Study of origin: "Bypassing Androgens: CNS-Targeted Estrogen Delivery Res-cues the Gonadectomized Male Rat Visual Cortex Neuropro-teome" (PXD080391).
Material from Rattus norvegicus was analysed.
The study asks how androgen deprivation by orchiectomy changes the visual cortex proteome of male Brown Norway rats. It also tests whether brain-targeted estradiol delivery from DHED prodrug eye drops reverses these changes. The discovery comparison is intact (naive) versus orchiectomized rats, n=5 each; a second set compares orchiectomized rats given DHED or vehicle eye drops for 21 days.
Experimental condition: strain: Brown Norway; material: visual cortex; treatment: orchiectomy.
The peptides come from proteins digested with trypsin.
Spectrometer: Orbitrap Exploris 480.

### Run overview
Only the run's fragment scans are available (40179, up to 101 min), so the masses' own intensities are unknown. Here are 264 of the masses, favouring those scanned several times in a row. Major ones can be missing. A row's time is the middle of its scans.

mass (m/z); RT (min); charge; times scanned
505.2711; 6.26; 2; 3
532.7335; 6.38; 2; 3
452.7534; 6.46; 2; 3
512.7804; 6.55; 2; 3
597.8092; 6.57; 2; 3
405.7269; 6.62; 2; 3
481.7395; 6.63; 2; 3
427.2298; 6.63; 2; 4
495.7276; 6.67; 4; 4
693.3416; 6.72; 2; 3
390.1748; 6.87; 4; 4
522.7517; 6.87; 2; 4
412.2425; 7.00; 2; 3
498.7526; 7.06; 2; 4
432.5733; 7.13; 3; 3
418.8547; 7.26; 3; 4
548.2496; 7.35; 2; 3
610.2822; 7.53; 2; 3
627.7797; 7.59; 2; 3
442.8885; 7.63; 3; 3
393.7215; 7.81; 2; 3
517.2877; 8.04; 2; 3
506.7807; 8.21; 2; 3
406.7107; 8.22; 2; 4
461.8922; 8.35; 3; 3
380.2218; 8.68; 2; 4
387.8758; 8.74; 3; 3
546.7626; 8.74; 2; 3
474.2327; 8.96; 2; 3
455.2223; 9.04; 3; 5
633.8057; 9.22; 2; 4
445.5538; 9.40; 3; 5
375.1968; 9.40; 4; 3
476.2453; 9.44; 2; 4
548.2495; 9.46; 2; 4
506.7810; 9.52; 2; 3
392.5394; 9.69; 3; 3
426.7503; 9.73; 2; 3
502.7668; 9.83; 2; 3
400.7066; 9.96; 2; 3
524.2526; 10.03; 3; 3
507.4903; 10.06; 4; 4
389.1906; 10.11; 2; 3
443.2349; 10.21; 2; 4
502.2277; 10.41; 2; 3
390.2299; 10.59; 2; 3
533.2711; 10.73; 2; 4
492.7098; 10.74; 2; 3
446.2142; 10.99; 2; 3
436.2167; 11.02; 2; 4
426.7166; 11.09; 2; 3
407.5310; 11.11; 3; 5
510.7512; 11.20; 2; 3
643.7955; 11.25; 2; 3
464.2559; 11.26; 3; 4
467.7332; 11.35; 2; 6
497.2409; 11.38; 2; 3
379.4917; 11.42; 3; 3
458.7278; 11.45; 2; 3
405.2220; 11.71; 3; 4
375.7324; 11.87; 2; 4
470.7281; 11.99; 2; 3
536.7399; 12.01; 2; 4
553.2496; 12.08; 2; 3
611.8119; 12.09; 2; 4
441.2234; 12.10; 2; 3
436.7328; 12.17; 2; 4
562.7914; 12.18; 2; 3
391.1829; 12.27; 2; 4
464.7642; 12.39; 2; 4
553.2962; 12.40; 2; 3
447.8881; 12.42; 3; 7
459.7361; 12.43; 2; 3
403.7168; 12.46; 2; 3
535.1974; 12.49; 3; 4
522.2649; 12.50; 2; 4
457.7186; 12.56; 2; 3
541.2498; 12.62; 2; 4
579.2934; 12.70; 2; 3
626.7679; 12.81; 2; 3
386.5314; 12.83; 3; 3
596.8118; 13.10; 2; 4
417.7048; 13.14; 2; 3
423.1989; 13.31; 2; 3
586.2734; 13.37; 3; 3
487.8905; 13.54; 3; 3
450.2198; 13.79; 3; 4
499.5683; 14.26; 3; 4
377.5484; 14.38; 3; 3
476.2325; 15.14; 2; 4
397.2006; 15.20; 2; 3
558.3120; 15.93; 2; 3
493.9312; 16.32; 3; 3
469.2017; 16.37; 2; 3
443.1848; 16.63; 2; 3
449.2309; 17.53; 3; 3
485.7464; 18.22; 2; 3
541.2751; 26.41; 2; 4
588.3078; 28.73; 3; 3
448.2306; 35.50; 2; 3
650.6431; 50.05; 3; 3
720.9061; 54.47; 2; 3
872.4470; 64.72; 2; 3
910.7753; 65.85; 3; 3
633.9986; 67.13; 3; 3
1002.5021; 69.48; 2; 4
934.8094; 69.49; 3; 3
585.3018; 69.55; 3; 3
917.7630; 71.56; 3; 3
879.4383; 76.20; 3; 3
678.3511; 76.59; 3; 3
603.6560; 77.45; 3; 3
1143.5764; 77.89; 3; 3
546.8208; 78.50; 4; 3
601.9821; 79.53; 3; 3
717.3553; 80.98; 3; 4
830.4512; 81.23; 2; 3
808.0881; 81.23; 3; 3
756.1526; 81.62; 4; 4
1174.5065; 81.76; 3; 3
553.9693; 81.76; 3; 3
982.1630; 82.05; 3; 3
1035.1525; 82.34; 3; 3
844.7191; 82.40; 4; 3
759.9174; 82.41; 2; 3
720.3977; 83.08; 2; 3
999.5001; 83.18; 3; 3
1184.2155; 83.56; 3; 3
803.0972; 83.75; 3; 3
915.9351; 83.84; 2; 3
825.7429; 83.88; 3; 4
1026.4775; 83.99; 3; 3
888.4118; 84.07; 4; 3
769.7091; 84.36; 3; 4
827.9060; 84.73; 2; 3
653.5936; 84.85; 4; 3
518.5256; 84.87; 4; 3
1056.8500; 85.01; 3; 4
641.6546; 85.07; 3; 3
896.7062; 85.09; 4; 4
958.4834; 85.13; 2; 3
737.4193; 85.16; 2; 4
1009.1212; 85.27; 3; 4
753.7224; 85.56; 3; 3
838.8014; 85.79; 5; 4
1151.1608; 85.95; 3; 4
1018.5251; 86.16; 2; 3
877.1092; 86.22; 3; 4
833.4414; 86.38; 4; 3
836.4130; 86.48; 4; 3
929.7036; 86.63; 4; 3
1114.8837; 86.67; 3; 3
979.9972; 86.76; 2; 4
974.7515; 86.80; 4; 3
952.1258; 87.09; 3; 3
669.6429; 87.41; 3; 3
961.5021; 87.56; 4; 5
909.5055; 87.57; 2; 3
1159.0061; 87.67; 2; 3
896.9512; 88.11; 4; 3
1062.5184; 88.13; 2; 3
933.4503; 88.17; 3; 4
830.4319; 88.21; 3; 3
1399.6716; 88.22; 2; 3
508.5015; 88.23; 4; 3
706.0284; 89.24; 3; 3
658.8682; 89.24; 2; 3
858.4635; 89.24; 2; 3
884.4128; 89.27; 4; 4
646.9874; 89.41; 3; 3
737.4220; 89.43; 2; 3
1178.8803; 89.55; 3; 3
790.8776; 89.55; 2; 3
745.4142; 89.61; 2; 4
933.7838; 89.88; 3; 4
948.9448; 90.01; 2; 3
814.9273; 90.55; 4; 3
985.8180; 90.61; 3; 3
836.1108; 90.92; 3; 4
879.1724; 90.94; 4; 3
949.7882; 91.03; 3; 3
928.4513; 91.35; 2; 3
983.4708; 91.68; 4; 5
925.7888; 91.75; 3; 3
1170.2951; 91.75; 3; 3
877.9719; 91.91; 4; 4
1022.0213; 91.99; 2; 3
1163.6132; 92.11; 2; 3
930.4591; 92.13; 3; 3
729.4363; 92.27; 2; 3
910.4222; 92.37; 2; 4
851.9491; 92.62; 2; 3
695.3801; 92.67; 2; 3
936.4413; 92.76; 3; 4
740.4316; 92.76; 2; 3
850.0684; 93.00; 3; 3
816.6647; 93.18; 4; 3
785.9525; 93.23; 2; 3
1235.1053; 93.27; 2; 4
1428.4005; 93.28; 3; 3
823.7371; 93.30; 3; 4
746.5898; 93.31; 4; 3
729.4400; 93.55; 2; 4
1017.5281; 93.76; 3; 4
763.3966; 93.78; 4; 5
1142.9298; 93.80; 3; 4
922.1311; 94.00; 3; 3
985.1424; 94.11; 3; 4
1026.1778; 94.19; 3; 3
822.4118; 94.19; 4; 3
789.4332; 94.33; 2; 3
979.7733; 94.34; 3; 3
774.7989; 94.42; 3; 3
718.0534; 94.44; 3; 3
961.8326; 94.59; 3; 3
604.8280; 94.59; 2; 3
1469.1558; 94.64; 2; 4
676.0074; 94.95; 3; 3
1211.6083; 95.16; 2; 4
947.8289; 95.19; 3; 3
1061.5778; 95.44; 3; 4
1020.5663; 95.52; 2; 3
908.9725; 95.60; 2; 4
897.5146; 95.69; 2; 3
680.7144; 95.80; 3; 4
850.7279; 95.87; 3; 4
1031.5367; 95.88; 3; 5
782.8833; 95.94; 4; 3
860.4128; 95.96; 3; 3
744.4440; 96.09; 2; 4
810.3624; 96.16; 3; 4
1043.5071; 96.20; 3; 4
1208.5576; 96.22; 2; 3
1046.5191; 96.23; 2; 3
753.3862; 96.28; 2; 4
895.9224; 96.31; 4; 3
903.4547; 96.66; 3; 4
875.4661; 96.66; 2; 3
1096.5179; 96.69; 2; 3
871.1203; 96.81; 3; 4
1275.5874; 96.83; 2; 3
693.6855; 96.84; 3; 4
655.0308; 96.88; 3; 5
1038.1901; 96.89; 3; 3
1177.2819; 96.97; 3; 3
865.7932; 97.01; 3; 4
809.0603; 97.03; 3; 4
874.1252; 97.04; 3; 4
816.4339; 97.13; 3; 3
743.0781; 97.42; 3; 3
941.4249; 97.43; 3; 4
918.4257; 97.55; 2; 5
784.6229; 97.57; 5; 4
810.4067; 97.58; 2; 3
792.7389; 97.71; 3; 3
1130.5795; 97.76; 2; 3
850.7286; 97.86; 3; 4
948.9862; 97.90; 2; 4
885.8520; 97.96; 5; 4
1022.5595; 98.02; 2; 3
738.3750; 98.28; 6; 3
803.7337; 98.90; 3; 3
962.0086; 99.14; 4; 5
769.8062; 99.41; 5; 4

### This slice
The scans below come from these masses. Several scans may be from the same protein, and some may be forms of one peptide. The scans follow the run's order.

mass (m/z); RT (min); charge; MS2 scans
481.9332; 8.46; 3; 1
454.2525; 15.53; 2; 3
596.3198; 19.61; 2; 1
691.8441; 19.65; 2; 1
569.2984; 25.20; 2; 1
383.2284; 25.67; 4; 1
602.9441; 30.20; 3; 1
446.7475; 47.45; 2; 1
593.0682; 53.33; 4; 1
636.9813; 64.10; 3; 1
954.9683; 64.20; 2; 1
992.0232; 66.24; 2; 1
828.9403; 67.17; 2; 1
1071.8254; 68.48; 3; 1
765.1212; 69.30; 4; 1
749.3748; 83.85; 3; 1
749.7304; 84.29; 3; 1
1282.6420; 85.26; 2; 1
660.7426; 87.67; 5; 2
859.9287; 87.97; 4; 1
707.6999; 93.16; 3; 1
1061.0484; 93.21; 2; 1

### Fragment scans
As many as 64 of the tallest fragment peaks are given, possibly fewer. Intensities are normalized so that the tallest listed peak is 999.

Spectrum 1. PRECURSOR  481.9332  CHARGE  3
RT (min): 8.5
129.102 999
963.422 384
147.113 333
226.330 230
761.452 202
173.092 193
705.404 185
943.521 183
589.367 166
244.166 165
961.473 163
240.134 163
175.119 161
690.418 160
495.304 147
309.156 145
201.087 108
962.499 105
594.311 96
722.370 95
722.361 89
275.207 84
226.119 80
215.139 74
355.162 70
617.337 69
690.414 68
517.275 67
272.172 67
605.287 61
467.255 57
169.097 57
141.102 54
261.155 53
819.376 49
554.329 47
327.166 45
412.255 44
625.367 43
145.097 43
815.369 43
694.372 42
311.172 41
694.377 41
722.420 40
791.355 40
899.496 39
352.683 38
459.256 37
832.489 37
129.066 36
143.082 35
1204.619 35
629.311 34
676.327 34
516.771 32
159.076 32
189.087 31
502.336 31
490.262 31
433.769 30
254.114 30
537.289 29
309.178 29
Possible sequences:
1. HRKDNAPAAAPAPK	high
Annotated peaks: 147.113 -> y1+ | 244.166 -> y2+ | 412.255 -> y4+ | 554.329 -> y6+ | 625.367 -> y7+ | 722.420 -> y8+ | 537.289 -> b4+ | 722.370 -> b6+ | 516.771 -> b10++ | 129.102 -> y1-H2O+ | 352.683 -> b6-H2O++ | 694.372 -> a6+
Probably mixed in: EAATSNLKK, 2+, precursor 481.27. Ions: 201.087 -> b2+ | 275.207 -> y2+ | 502.336 -> y4+ | 589.367 -> y5+ | 690.414 -> y6+ | 761.452 -> y7+ | 832.489 -> y8+

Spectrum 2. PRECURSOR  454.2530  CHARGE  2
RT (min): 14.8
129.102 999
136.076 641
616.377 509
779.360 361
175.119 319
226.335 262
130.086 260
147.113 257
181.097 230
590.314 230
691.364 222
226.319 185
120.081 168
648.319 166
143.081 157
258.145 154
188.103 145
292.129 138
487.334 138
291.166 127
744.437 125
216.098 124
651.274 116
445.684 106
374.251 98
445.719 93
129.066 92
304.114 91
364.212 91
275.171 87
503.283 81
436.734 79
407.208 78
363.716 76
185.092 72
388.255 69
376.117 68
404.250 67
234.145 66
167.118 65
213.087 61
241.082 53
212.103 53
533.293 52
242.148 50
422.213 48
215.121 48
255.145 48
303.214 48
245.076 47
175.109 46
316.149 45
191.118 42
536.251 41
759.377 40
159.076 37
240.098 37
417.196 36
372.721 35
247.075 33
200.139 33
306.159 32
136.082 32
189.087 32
Possible sequences:
1. YQEIAKR	fairly high
2. YQEAIRK	very low
More than one sequence is compatible with the scan.
Annotated peaks, assuming the first: 175.119 -> y1+ | 303.214 -> y2+ | 374.251 -> y3+ | 487.334 -> y4+ | 616.377 -> y5+ | 744.437 -> y6+ | 372.721 -> y6++ | 292.129 -> b2+ | 363.716 -> y6-H2O++ | 364.212 -> y6-NH3++ | 136.076 -> Y immonium
Probably mixed in: KMDELGSK, 2+, precursor 454.23. Ions: 147.113 -> y1+ | 234.145 -> y2+ | 291.166 -> y3+ | 404.250 -> y4+ | 533.293 -> y5+ | 648.319 -> y6+ | 779.360 -> y7+

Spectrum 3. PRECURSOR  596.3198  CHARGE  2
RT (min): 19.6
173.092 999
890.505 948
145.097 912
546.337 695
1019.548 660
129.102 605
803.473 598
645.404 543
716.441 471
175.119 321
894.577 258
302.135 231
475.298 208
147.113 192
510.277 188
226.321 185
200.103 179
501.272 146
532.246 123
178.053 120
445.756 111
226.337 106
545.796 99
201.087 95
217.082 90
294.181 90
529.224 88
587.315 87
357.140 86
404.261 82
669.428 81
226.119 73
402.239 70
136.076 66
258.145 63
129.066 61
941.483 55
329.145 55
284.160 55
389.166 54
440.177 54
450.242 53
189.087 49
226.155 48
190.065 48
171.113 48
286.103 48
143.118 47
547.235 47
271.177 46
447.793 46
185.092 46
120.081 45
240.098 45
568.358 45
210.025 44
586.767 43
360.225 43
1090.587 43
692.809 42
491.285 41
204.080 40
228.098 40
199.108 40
Possible sequences:
1. TAESSAVAATKR	high
Annotated peaks: 175.119 -> y1+ | 404.261 -> y3+ | 475.298 -> y4+ | 546.337 -> y5+ | 645.404 -> y6+ | 716.441 -> y7+ | 803.473 -> y8+ | 402.239 -> y8++ | 890.505 -> y9+ | 445.756 -> y9++ | 1019.548 -> y10+ | 510.277 -> y10++ | 1090.587 -> y11+ | 545.796 -> y11++ | 173.092 -> b2+ | 302.135 -> b3+ | 389.166 -> b4+ | 547.235 -> b6+ | 501.272 -> y10-H2O++ | 529.224 -> b6-H2O+ | 145.097 -> a2+ | 587.315 -> precursor-H2O++ | 143.118 -> AV-CO internal | 171.113 -> AV internal | 189.087 -> ES-CO internal | 201.087 -> AE internal | 217.082 -> ES internal | 258.145 -> SAV internal

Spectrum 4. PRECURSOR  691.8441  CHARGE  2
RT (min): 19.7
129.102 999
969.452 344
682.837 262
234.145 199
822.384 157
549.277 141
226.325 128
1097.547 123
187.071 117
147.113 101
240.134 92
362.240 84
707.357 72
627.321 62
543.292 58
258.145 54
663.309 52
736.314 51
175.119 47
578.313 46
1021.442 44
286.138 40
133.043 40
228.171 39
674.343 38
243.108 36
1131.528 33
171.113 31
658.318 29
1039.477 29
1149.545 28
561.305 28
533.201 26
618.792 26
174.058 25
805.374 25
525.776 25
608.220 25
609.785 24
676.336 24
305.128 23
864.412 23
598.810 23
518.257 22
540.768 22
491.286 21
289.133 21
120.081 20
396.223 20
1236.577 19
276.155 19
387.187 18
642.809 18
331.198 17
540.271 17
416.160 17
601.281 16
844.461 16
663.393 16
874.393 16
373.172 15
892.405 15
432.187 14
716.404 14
Possible sequences:
1. EGVKFDESEKSK	high
Annotated peaks: 147.113 -> y1+ | 234.145 -> y2+ | 362.240 -> y3+ | 491.286 -> y4+ | 578.313 -> y5+ | 707.357 -> y6+ | 822.384 -> y7+ | 969.452 -> y8+ | 1097.547 -> y9+ | 549.277 -> y9++ | 598.810 -> y10++ | 627.321 -> y11++ | 187.071 -> b2+ | 286.138 -> b3+ | 561.305 -> b5+ | 676.336 -> b6+ | 805.374 -> b7+ | 892.405 -> b8+ | 1021.442 -> b9+ | 1149.545 -> b10+ | 1236.577 -> b11+ | 618.792 -> b11++ | 129.102 -> y1-H2O+ | 540.271 -> y9-H2O++ | 540.768 -> y9-NH3++ | 396.223 -> b4-H2O+ | 543.292 -> b5-H2O+ | 658.318 -> b6-H2O+ | 874.393 -> b8-H2O+ | 1131.528 -> b10-H2O+ | 609.785 -> b11-H2O++ | 258.145 -> a3+ | 864.412 -> a8+ | 682.837 -> precursor-H2O++ | 228.171 -> VK internal | 120.081 -> F immonium

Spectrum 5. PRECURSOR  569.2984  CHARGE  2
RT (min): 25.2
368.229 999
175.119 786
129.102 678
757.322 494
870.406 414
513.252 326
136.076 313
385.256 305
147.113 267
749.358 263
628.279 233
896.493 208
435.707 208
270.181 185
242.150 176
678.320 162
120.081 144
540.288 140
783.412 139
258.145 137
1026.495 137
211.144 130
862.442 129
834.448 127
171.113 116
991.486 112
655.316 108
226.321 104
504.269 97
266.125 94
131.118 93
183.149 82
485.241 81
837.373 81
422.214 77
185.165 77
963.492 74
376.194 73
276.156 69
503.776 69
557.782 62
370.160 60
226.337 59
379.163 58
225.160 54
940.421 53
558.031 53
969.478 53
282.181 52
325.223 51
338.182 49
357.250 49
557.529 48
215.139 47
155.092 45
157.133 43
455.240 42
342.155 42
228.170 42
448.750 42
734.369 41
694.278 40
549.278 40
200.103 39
Possible sequences:
1. RASAYEALEK	high
Annotated peaks: 147.113 -> y1+ | 276.156 -> y2+ | 549.278 -> b5+ | 678.320 -> b6+ | 749.358 -> b7+ | 862.442 -> b8+ | 991.486 -> b9+ | 129.102 -> y1-H2O+ | 258.145 -> y2-H2O+ | 734.369 -> y6-H2O+ | 834.448 -> a8+ | 963.492 -> a9+ | 136.076 -> Y immonium
Probably mixed in: LGVIEDHSNR, 2+, precursor 570.29. Ions: 171.113 -> b2+ | 175.119 -> y1+ | 270.181 -> b3+ | 376.194 -> y3+ | 513.252 -> y4+ | 628.279 -> y5+ | 757.322 -> y6+ | 870.406 -> y7+ | 969.478 -> y8+ | 1026.495 -> y9+

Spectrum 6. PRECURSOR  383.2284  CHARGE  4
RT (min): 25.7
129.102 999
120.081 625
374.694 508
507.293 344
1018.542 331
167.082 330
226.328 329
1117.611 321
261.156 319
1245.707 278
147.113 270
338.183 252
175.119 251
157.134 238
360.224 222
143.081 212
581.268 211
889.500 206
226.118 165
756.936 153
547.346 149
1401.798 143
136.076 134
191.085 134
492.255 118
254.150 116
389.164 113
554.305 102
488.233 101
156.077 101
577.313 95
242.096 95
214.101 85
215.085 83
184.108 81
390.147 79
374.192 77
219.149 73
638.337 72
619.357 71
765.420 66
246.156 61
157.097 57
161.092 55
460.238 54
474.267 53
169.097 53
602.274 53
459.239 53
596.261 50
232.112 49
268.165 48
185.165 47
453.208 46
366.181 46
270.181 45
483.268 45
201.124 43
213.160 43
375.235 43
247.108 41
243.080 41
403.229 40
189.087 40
Possible sequences:
1. KGVKVENRPFLSR	high
Annotated peaks: 175.119 -> y1+ | 375.235 -> y3+ | 619.357 -> y5+ | 889.500 -> y7+ | 1018.542 -> y8+ | 1117.611 -> y9+ | 1245.707 -> y10+ | 1401.798 -> y12+ | 169.097 -> b2-NH3+ | 268.165 -> b3-NH3+ | 120.081 -> F immonium

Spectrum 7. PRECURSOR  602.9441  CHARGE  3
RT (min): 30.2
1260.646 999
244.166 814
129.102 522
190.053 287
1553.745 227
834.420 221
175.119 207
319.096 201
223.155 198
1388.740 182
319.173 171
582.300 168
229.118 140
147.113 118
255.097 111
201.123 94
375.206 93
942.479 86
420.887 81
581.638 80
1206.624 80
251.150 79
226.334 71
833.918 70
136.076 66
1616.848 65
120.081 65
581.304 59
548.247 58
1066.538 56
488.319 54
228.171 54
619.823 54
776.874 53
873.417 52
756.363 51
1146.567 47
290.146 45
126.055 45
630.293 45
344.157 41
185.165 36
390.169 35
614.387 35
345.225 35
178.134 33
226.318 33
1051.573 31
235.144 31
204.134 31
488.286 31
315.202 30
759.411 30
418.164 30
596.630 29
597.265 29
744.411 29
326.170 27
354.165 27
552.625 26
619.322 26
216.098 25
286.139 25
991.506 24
Possible sequences:
1. FREDC(cam)PQDREELGR	fairly high
Annotated peaks: 175.119 -> y1+ | 345.225 -> y3+ | 759.411 -> y6+ | 630.293 -> y10++ | 548.247 -> b4+ | 597.265 -> precursor-NH3+++ | 120.081 -> F immonium

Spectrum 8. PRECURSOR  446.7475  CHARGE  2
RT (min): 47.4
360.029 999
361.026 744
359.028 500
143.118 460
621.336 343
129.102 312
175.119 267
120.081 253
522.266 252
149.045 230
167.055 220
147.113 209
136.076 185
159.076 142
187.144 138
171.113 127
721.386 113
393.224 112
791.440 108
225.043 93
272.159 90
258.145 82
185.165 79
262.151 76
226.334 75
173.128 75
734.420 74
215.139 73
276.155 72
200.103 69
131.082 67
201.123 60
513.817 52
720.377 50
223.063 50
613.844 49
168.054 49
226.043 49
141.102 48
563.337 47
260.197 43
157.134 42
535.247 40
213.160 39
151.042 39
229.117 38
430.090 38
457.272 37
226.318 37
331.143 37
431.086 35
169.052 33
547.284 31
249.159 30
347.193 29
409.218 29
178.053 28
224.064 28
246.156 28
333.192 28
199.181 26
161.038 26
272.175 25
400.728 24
Possible sequences:
1. TGLVEFAR	high
Annotated peaks: 175.119 -> y1+ | 246.156 -> y2+ | 393.224 -> y3+ | 522.266 -> y4+ | 621.336 -> y5+ | 734.420 -> y6+ | 791.440 -> y7+ | 159.076 -> b2+ | 272.159 -> b3+ | 131.082 -> a2+ | 120.081 -> F immonium

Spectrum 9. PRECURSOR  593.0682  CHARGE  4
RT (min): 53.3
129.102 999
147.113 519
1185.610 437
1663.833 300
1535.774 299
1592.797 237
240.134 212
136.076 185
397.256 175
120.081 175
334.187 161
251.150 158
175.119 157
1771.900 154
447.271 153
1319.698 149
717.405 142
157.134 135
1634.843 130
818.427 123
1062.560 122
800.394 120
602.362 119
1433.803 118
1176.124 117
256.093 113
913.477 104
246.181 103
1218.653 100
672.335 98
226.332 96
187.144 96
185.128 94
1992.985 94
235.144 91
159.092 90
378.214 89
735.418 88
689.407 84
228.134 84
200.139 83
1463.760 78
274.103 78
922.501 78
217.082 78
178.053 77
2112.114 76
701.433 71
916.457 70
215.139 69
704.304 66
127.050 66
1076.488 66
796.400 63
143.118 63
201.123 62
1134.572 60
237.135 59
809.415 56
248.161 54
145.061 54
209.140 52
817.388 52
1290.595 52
Possible sequences:
1. EKNLLHVTDTGVGMTREELVK	fairly high
Annotated peaks: 147.113 -> y1+ | 246.181 -> y2+ | 1062.560 -> y9+ | 1218.653 -> y11+ | 1319.698 -> y12+ | 1535.774 -> y14+ | 1634.843 -> y15+ | 1771.900 -> y16+ | 2112.114 -> y19+ | 735.418 -> b6+ | 129.102 -> y1-H2O+ | 809.415 -> y15-NH3++ | 240.134 -> b2-H2O+ | 717.405 -> b6-H2O+ | 1134.572 -> b10-NH3+ | 1992.985 -> b18-H2O+ | 256.093 -> DTG-H2O internal | 274.103 -> DTG internal

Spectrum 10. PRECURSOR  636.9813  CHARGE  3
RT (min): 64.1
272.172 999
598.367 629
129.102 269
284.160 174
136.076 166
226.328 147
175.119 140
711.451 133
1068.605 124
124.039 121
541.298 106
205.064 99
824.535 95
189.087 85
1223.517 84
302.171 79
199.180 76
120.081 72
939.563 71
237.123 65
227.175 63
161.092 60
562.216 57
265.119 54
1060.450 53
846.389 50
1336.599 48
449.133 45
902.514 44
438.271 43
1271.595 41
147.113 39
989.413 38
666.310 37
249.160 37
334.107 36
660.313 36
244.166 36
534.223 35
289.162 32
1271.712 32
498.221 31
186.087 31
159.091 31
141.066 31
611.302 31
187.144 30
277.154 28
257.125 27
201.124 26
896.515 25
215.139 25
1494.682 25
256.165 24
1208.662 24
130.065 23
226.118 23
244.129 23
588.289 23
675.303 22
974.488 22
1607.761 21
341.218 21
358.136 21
Possible sequences:
1. STILYAGNDKWC(cam)LDPR	high
Annotated peaks: 175.119 -> y1+ | 272.172 -> y2+ | 660.313 -> y5+ | 846.389 -> y6+ | 974.488 -> y7+ | 666.310 -> y11++ | 1494.682 -> y12+ | 1607.761 -> y13+ | 189.087 -> b2+ | 302.171 -> b3+ | 284.160 -> b3-H2O+ | 161.092 -> a2+ | 358.136 -> AGND internal | 136.076 -> Y immonium | 159.091 -> W immonium
Probably mixed in: GM(ox)EDLIPLVNR, 2+, precursor 636.84. Ions: 205.064 -> b2+ | 289.162 -> y2+ | 334.107 -> b3+ | 449.133 -> b4+ | 562.216 -> b5+ | 598.367 -> y5+ | 675.303 -> b6+ | 711.451 -> y6+ | 824.535 -> y7+ | 939.563 -> y8+ | 1068.605 -> y9+

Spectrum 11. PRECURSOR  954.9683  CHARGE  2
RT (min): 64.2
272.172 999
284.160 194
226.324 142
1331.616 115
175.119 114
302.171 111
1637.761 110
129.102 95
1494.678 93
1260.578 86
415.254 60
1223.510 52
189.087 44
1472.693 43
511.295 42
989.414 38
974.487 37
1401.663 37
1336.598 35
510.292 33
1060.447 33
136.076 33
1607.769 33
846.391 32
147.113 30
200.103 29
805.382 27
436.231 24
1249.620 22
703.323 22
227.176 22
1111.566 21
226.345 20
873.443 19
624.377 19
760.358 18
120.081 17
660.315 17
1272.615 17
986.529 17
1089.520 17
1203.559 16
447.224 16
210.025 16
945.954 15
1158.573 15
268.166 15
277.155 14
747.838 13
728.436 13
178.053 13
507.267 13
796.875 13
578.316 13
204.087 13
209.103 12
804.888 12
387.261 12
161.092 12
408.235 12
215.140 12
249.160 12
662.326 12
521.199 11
The same neutral mass as scan 10, in a different charge state and at about the same time. The peaks in common include scan 10's b3+, y1+, y2+, y5+, y6+, y7+, y12+ and y13+.
Possible sequences:
1. STILYAGNDKWC(cam)LDPR	high
Annotated peaks: 175.119 -> y1+ | 272.172 -> y2+ | 660.315 -> y5+ | 846.391 -> y6+ | 974.487 -> y7+ | 1089.520 -> y8+ | 1203.559 -> y9+ | 1260.578 -> y10+ | 1331.616 -> y11+ | 1494.678 -> y12+ | 747.838 -> y12++ | 1607.769 -> y13+ | 189.087 -> b2+ | 302.171 -> b3+ | 415.254 -> b4+ | 578.316 -> b5+ | 1249.620 -> b11+ | 1637.761 -> b14+ | 284.160 -> b3-H2O+ | 161.092 -> a2+ | 387.261 -> a4+ | 945.954 -> precursor-H2O++ | 215.140 -> TI internal | 227.176 -> IL internal | 249.160 -> LY-CO internal | 277.155 -> LY internal | 136.076 -> Y immonium

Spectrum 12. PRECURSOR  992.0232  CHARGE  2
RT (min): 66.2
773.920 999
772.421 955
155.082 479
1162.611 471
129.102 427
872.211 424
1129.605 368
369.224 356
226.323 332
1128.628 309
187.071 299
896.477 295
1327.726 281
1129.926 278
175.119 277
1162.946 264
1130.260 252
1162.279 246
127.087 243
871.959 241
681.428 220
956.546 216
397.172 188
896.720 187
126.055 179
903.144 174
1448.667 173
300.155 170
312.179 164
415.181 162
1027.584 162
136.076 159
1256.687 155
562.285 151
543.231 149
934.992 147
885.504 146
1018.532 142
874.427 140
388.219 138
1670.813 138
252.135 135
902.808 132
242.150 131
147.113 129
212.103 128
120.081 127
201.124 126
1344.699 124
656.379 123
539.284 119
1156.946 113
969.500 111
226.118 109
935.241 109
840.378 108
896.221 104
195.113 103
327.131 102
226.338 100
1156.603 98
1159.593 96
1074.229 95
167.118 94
Possible sequences:
1. EVGELQAQTAALPLEQASK	high
Annotated peaks: 147.113 -> y1+ | 562.285 -> y5+ | 772.421 -> y7+ | 885.504 -> y8+ | 956.546 -> y9+ | 1027.584 -> y10+ | 1128.628 -> y11+ | 1256.687 -> y12+ | 1327.726 -> y13+ | 415.181 -> b4+ | 129.102 -> y1-H2O+ | 397.172 -> b4-H2O+ | 201.124 -> a2+ | 300.155 -> GEL internal | 539.284 -> PLEQA internal

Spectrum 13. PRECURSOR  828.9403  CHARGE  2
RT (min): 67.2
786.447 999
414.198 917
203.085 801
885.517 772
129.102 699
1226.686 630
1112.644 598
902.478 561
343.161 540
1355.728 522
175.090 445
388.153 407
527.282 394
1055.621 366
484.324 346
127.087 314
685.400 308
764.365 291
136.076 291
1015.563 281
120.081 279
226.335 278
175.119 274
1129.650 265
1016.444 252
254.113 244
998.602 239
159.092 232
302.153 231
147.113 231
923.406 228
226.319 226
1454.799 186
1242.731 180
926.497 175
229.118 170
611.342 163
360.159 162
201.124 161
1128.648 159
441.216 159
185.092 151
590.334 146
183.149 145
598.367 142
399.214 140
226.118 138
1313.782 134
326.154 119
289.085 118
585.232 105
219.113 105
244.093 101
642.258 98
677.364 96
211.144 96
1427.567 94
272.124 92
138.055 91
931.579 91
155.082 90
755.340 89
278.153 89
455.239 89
Possible sequences:
1. AMVENGGLVTSNPLRV	high
Annotated peaks: 484.324 -> y4+ | 598.367 -> y5+ | 685.400 -> y6+ | 786.447 -> y7+ | 885.517 -> y8+ | 998.602 -> y9+ | 1055.621 -> y10+ | 1112.644 -> y11+ | 1226.686 -> y12+ | 1355.728 -> y13+ | 1454.799 -> y14+ | 203.085 -> b2+ | 302.153 -> b3+ | 585.232 -> b6-NH3+ | 642.258 -> b7-NH3+ | 755.340 -> b8-NH3+ | 175.090 -> a2+ | 343.161 -> VEN internal | 360.159 -> MVE internal

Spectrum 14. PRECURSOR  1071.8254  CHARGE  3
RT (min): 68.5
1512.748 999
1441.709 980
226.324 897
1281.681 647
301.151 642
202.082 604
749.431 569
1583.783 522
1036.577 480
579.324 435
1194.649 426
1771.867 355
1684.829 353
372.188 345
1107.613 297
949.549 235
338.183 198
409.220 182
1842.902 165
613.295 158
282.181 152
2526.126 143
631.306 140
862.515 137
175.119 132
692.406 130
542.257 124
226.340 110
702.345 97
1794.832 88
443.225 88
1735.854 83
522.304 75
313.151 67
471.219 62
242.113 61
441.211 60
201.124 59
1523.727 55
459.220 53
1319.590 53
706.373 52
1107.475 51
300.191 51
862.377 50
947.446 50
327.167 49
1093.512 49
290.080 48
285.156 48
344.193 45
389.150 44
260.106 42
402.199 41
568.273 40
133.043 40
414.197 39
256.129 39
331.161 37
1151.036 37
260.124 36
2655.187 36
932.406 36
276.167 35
Possible sequences:
1. VTVVC(cam)EPEDYGAVAAEMQGSGNKDTSLETR	fairly high
Annotated peaks: 175.119 -> y1+ | 276.167 -> y2+ | 706.373 -> y6+ | 1523.727 -> y14+ | 1794.832 -> y17+ | 947.446 -> y18++ | 2526.126 -> y24+ | 2655.187 -> y25+ | 201.124 -> b2+ | 300.191 -> b3+ | 402.199 -> y7-H2O++ | 1319.590 -> y25-NH3++ | 282.181 -> b3-H2O+ | 133.043 -> C(cam) immonium
Probably mixed in: SNVASTAAC(cam)SSASSLGLGLAYR, 2+, precursor 1072.03. Ions: 202.082 -> b2+ | 301.151 -> b3+ | 338.183 -> y2+ | 372.188 -> b4+ | 409.220 -> y3+ | 459.220 -> b5+ | 522.304 -> y4+ | 579.324 -> y5+ | 631.306 -> b7+ | 692.406 -> y6+ | 702.345 -> b8+ | 749.431 -> y7+ | 862.377 -> b9+ | 862.515 -> y8+ | 949.549 -> y9+ | 1036.577 -> y10+ | 1107.475 -> b12+ | 1107.613 -> y11+ | 1194.649 -> y12+ | 1281.681 -> y13+ | 1441.709 -> y14+ | 1512.748 -> y15+ | 1583.783 -> y16+ | 1684.829 -> y17+ | 1771.867 -> y18+ | 1842.902 -> y19+

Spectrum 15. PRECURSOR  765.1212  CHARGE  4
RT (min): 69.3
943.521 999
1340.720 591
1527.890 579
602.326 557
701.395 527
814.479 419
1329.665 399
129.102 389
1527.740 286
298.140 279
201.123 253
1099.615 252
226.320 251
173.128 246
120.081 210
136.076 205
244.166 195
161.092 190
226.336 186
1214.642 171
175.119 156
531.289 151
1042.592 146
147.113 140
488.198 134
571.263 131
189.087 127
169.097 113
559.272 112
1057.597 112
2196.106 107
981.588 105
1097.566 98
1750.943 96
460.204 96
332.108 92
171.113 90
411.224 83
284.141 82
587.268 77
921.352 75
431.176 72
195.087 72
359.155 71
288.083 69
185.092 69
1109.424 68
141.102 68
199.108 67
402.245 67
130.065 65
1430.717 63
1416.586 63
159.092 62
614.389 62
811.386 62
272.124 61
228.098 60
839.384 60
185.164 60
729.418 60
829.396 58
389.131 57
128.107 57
Possible sequences:
1. TSGPDEC(cam)HGPAPTPAELPWTNIDLKEPK	fairly high
Annotated peaks: 147.113 -> y1+ | 244.166 -> y2+ | 614.389 -> y5+ | 729.418 -> y6+ | 1057.597 -> y9+ | 1340.720 -> y11+ | 1750.943 -> y15+ | 189.087 -> b2+ | 1109.424 -> b11+ | 129.102 -> y1-H2O+ | 228.098 -> b3-H2O+ | 161.092 -> a2+ | 159.092 -> W immonium

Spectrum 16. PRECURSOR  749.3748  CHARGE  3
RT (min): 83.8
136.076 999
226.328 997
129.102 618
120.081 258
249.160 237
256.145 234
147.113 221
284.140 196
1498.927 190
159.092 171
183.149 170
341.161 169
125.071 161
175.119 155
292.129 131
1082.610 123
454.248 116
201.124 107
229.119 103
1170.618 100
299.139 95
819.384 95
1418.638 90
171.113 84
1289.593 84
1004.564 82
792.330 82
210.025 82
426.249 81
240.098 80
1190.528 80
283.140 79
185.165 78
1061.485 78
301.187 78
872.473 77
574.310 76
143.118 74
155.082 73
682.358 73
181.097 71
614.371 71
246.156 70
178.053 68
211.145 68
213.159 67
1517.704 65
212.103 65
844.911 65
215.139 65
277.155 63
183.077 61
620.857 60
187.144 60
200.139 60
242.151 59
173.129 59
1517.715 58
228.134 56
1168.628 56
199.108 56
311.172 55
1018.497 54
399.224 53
Possible sequences:
1. EQEVLQGWKELLAAC(cam)EDAR as its M+1 isotope	low
Annotated peaks: 175.119 -> y1+ | 246.156 -> y2+ | 181.097 -> y3++ | 792.330 -> y7+ | 1018.497 -> y9+ | 240.098 -> b2-H2O+ | 159.092 -> W immonium

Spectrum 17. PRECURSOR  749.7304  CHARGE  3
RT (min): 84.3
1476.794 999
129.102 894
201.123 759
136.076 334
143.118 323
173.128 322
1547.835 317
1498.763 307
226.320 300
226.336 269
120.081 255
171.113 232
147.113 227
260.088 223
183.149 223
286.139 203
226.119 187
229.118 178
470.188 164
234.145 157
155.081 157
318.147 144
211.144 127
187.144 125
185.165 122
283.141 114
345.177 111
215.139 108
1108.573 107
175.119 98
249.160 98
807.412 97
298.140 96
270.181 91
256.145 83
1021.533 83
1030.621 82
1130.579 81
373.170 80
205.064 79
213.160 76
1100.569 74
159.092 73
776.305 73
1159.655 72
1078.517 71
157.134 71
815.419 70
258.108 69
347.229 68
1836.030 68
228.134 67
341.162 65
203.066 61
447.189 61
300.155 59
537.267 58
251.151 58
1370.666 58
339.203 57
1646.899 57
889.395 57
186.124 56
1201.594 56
Possible sequences:
1. EVSDGIVAPGYEEEALKILSK	fairly high
Annotated peaks: 147.113 -> y1+ | 234.145 -> y2+ | 347.229 -> y3+ | 1030.621 -> y9+ | 1159.655 -> y10+ | 1476.794 -> y13+ | 1547.835 -> y14+ | 1646.899 -> y15+ | 229.118 -> b2+ | 129.102 -> y1-H2O+ | 298.140 -> b3-H2O+ | 470.188 -> b5-H2O+ | 201.123 -> a2+ | 226.119 -> APG internal | 260.088 -> SDG internal | 270.181 -> GIV internal | 286.139 -> DGI internal | 318.147 -> PGY internal | 373.170 -> SDGI internal | 447.189 -> PGYE internal | 136.076 -> Y immonium

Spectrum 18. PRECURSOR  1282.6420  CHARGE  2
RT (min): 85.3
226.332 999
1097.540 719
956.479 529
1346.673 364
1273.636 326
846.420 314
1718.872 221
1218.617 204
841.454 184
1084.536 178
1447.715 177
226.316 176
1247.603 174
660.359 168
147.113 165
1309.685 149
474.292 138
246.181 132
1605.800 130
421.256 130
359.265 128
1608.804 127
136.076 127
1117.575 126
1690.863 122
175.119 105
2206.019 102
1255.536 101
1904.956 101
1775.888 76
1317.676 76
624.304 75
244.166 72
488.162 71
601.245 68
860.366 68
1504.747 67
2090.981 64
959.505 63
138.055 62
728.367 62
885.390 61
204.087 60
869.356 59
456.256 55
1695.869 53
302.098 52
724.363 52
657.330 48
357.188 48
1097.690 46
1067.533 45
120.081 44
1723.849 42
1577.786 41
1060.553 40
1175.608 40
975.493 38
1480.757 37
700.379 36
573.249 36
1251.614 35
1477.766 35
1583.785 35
Possible sequences:
1. RAEVSNAIDQYVTGTIGEGEDLVK	high
Annotated peaks: 147.113 -> y1+ | 246.181 -> y2+ | 359.265 -> y3+ | 474.292 -> y4+ | 660.359 -> y6+ | 846.420 -> y8+ | 959.505 -> y9+ | 1060.553 -> y10+ | 1117.575 -> y11+ | 1218.617 -> y12+ | 1317.676 -> y13+ | 1480.757 -> y14+ | 1608.804 -> y15+ | 1723.849 -> y16+ | 357.188 -> b3+ | 456.256 -> b4+ | 657.330 -> b6+ | 728.367 -> b7+ | 841.454 -> b8+ | 956.479 -> b9+ | 1084.536 -> b10+ | 1247.603 -> b11+ | 1346.673 -> b12+ | 1447.715 -> b13+ | 724.363 -> b13++ | 1504.747 -> b14+ | 1605.800 -> b15+ | 1718.872 -> b16+ | 1775.888 -> b17+ | 1904.956 -> b18+ | 2090.981 -> b20+ | 2206.019 -> b21+ | 1577.786 -> a15+ | 1273.636 -> precursor-H2O++ | 302.098 -> GED internal | 136.076 -> Y immonium

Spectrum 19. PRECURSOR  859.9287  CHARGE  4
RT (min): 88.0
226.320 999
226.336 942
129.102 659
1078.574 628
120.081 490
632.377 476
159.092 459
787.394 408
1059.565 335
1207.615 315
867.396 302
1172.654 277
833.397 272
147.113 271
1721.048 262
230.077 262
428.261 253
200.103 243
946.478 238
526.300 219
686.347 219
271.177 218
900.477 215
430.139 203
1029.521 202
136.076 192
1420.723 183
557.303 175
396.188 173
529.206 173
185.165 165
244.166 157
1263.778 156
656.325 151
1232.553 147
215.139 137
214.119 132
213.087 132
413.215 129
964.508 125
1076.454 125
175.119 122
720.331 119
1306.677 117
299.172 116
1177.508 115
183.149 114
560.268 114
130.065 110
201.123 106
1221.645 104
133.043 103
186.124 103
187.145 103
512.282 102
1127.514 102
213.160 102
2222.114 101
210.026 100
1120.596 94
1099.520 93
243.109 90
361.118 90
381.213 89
Possible sequences:
1. IPSKDDPKELPDPFNDLSVGGWEITEEPVGR	fairly high
Annotated peaks: 175.119 -> y1+ | 428.261 -> y4+ | 557.303 -> y5+ | 686.347 -> y6+ | 787.394 -> y7+ | 900.477 -> y8+ | 1029.521 -> y9+ | 656.325 -> b6+ | 2222.114 -> b21+ | 183.149 -> a2+ | 214.119 -> VGG internal | 120.081 -> F immonium | 159.092 -> W immonium

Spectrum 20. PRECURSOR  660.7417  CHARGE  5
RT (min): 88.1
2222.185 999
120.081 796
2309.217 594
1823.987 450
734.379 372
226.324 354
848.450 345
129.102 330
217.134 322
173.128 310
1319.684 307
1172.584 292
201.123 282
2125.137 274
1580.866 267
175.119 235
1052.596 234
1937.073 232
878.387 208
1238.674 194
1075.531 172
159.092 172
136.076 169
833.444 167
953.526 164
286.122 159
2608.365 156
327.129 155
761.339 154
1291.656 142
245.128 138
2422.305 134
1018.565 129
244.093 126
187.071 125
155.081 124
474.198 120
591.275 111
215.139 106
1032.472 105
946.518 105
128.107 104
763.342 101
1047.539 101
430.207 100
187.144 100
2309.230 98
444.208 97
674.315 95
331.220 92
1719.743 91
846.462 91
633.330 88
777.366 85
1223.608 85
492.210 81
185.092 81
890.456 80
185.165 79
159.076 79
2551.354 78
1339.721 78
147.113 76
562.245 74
Possible sequences: no peptide assigned

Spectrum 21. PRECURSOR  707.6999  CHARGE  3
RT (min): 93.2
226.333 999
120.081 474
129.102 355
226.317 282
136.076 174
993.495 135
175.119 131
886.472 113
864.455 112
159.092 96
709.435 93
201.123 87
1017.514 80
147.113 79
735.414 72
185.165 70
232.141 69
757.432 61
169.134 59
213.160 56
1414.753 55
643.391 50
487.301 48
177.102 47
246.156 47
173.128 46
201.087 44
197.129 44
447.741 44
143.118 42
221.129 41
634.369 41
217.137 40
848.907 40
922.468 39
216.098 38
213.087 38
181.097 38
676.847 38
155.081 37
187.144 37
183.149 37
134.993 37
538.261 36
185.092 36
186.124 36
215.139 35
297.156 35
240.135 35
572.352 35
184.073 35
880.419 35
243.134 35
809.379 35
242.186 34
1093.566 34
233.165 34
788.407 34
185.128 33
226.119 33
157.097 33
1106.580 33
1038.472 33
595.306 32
Possible sequences:
1. INSVSSGLAEADLETFLQAR	fairly high
Annotated peaks: 175.119 -> y1+ | 246.156 -> y2+ | 487.301 -> y4+ | 634.369 -> y5+ | 735.414 -> y6+ | 864.455 -> y7+ | 297.156 -> b3-H2O+ | 120.081 -> F immonium

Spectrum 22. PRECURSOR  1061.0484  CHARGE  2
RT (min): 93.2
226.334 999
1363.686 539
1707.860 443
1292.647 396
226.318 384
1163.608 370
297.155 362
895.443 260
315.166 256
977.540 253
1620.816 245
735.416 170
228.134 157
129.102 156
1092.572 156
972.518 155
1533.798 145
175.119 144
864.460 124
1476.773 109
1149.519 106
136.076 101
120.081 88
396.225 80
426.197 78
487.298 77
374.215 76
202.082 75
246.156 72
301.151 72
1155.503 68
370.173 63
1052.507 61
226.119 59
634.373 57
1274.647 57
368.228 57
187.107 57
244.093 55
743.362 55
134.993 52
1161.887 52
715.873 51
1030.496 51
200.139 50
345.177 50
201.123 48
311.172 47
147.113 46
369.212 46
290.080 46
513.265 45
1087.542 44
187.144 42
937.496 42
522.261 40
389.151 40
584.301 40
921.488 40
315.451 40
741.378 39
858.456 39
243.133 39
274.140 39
The same neutral mass as scan 21, in a different charge state and at about the same time. Recurring here: scan 21's y1+, y2+, y4+, y5+, y6+ and y7+.
Possible sequences:
1. INSVSSGLAEADLETFLQAR	high
Annotated peaks: 175.119 -> y1+ | 246.156 -> y2+ | 374.215 -> y3+ | 487.298 -> y4+ | 634.373 -> y5+ | 735.416 -> y6+ | 864.460 -> y7+ | 977.540 -> y8+ | 1092.572 -> y9+ | 1163.608 -> y10+ | 1292.647 -> y11+ | 1363.686 -> y12+ | 1476.773 -> y13+ | 1533.798 -> y14+ | 1620.816 -> y15+ | 1707.860 -> y16+ | 228.134 -> b2+ | 315.166 -> b3+ | 1274.647 -> y11-H2O+ | 297.155 -> b3-H2O+ | 396.225 -> b4-H2O+ | 741.378 -> b8-NH3+ | 200.139 -> a2+ | 187.107 -> SV internal | 202.082 -> NS internal | 243.133 -> LE internal | 274.140 -> SVS internal | 301.151 -> NSV internal | 345.177 -> SSGL internal | 120.081 -> F immonium

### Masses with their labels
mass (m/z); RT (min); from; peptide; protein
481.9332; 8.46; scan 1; HRKDNAPAAAPAPK; Gfer
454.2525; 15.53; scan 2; YQEIAKR; Ndufa7
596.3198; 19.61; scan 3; TAESSAVAATKR; Ndufa7
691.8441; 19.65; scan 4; EGVKFDESEKSK; Hsp90b1
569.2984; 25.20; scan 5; RASAYEALEK; Tomm34
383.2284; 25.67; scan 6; KGVKVENRPFLSR; Ntm
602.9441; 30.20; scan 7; FREDC(cam)PQDREELGR; Gfer
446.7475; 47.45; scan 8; TGLVEFAR; Atic
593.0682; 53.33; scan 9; EKNLLHVTDTGVGMTREELVK; Hsp90b1
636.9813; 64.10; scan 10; STILYAGNDKWC(cam)LDPR; Ntm
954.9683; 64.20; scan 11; STILYAGNDKWC(cam)LDPR; Ntm
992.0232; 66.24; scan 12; EVGELQAQTAALPLEQASK; Sptbn4
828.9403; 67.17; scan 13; AMVENGGLVTSNPLRV; Acadvl
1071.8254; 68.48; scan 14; VTVVC(cam)EPEDYGAVAAEMQGSGNKDTSLETR; Atic
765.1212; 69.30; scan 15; TSGPDEC(cam)HGPAPTPAELPWTNIDLKEPK; Tecpr1
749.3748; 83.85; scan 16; EQEVLQGWKELLAAC(cam)EDAR as its M+1 isotope (only a guess); Sptbn4, if the peptide is right
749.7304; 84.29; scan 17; EVSDGIVAPGYEEEALKILSK; Atic
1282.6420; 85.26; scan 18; RAEVSNAIDQYVTGTIGEGEDLVK; Atic
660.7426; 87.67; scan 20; not assigned; -
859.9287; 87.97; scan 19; IPSKDDPKELPDPFNDLSVGGWEITEEPVGR; Tecpr1
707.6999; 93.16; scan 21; INSVSSGLAEADLETFLQAR; Clybl
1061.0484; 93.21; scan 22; INSVSSGLAEADLETFLQAR; Clybl

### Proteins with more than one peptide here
- Scans 1 and 7: 2 peptides of FAD-linked sulfhydryl oxidase ALR (Gfer, Q63042). These scans cover residues 42-55 and 84-97 of its 198 residues.
- Scans 2 and 3: 2 peptides of NADH dehydrogenase [ubiquinone] 1 alpha subcomplex subunit 7 (Ndufa7, F7FE81). These scans cover residues 28-34 and 81-92 of its 112 residues.
- Scans 4 and 9: 2 peptides of Endoplasmin (Hsp90b1, Q66HD0). These scans cover residues 141-161 and 594-605 of its 804 residues.
- Scans 6, 10 and 11: 2 peptides of Neurotrimin (Ntm, Q62718). These scans cover residues 72-87 and 267-279 of its 344 residues.
- Scans 8, 14, 17 and 18: 4 peptides of Bifunctional purine biosynthesis protein ATIC (Atic, O35567). These scans cover residues 15-22, 142-171, 336-356 and 484-507 of its 592 residues.
- Scans 15 and 19: 2 peptides of Tectonin beta-propeller repeat-containing protein 1 (Tecpr1, Q3ZBA0). These scans cover residues 178-208 and 474-501 of its 1166 residues.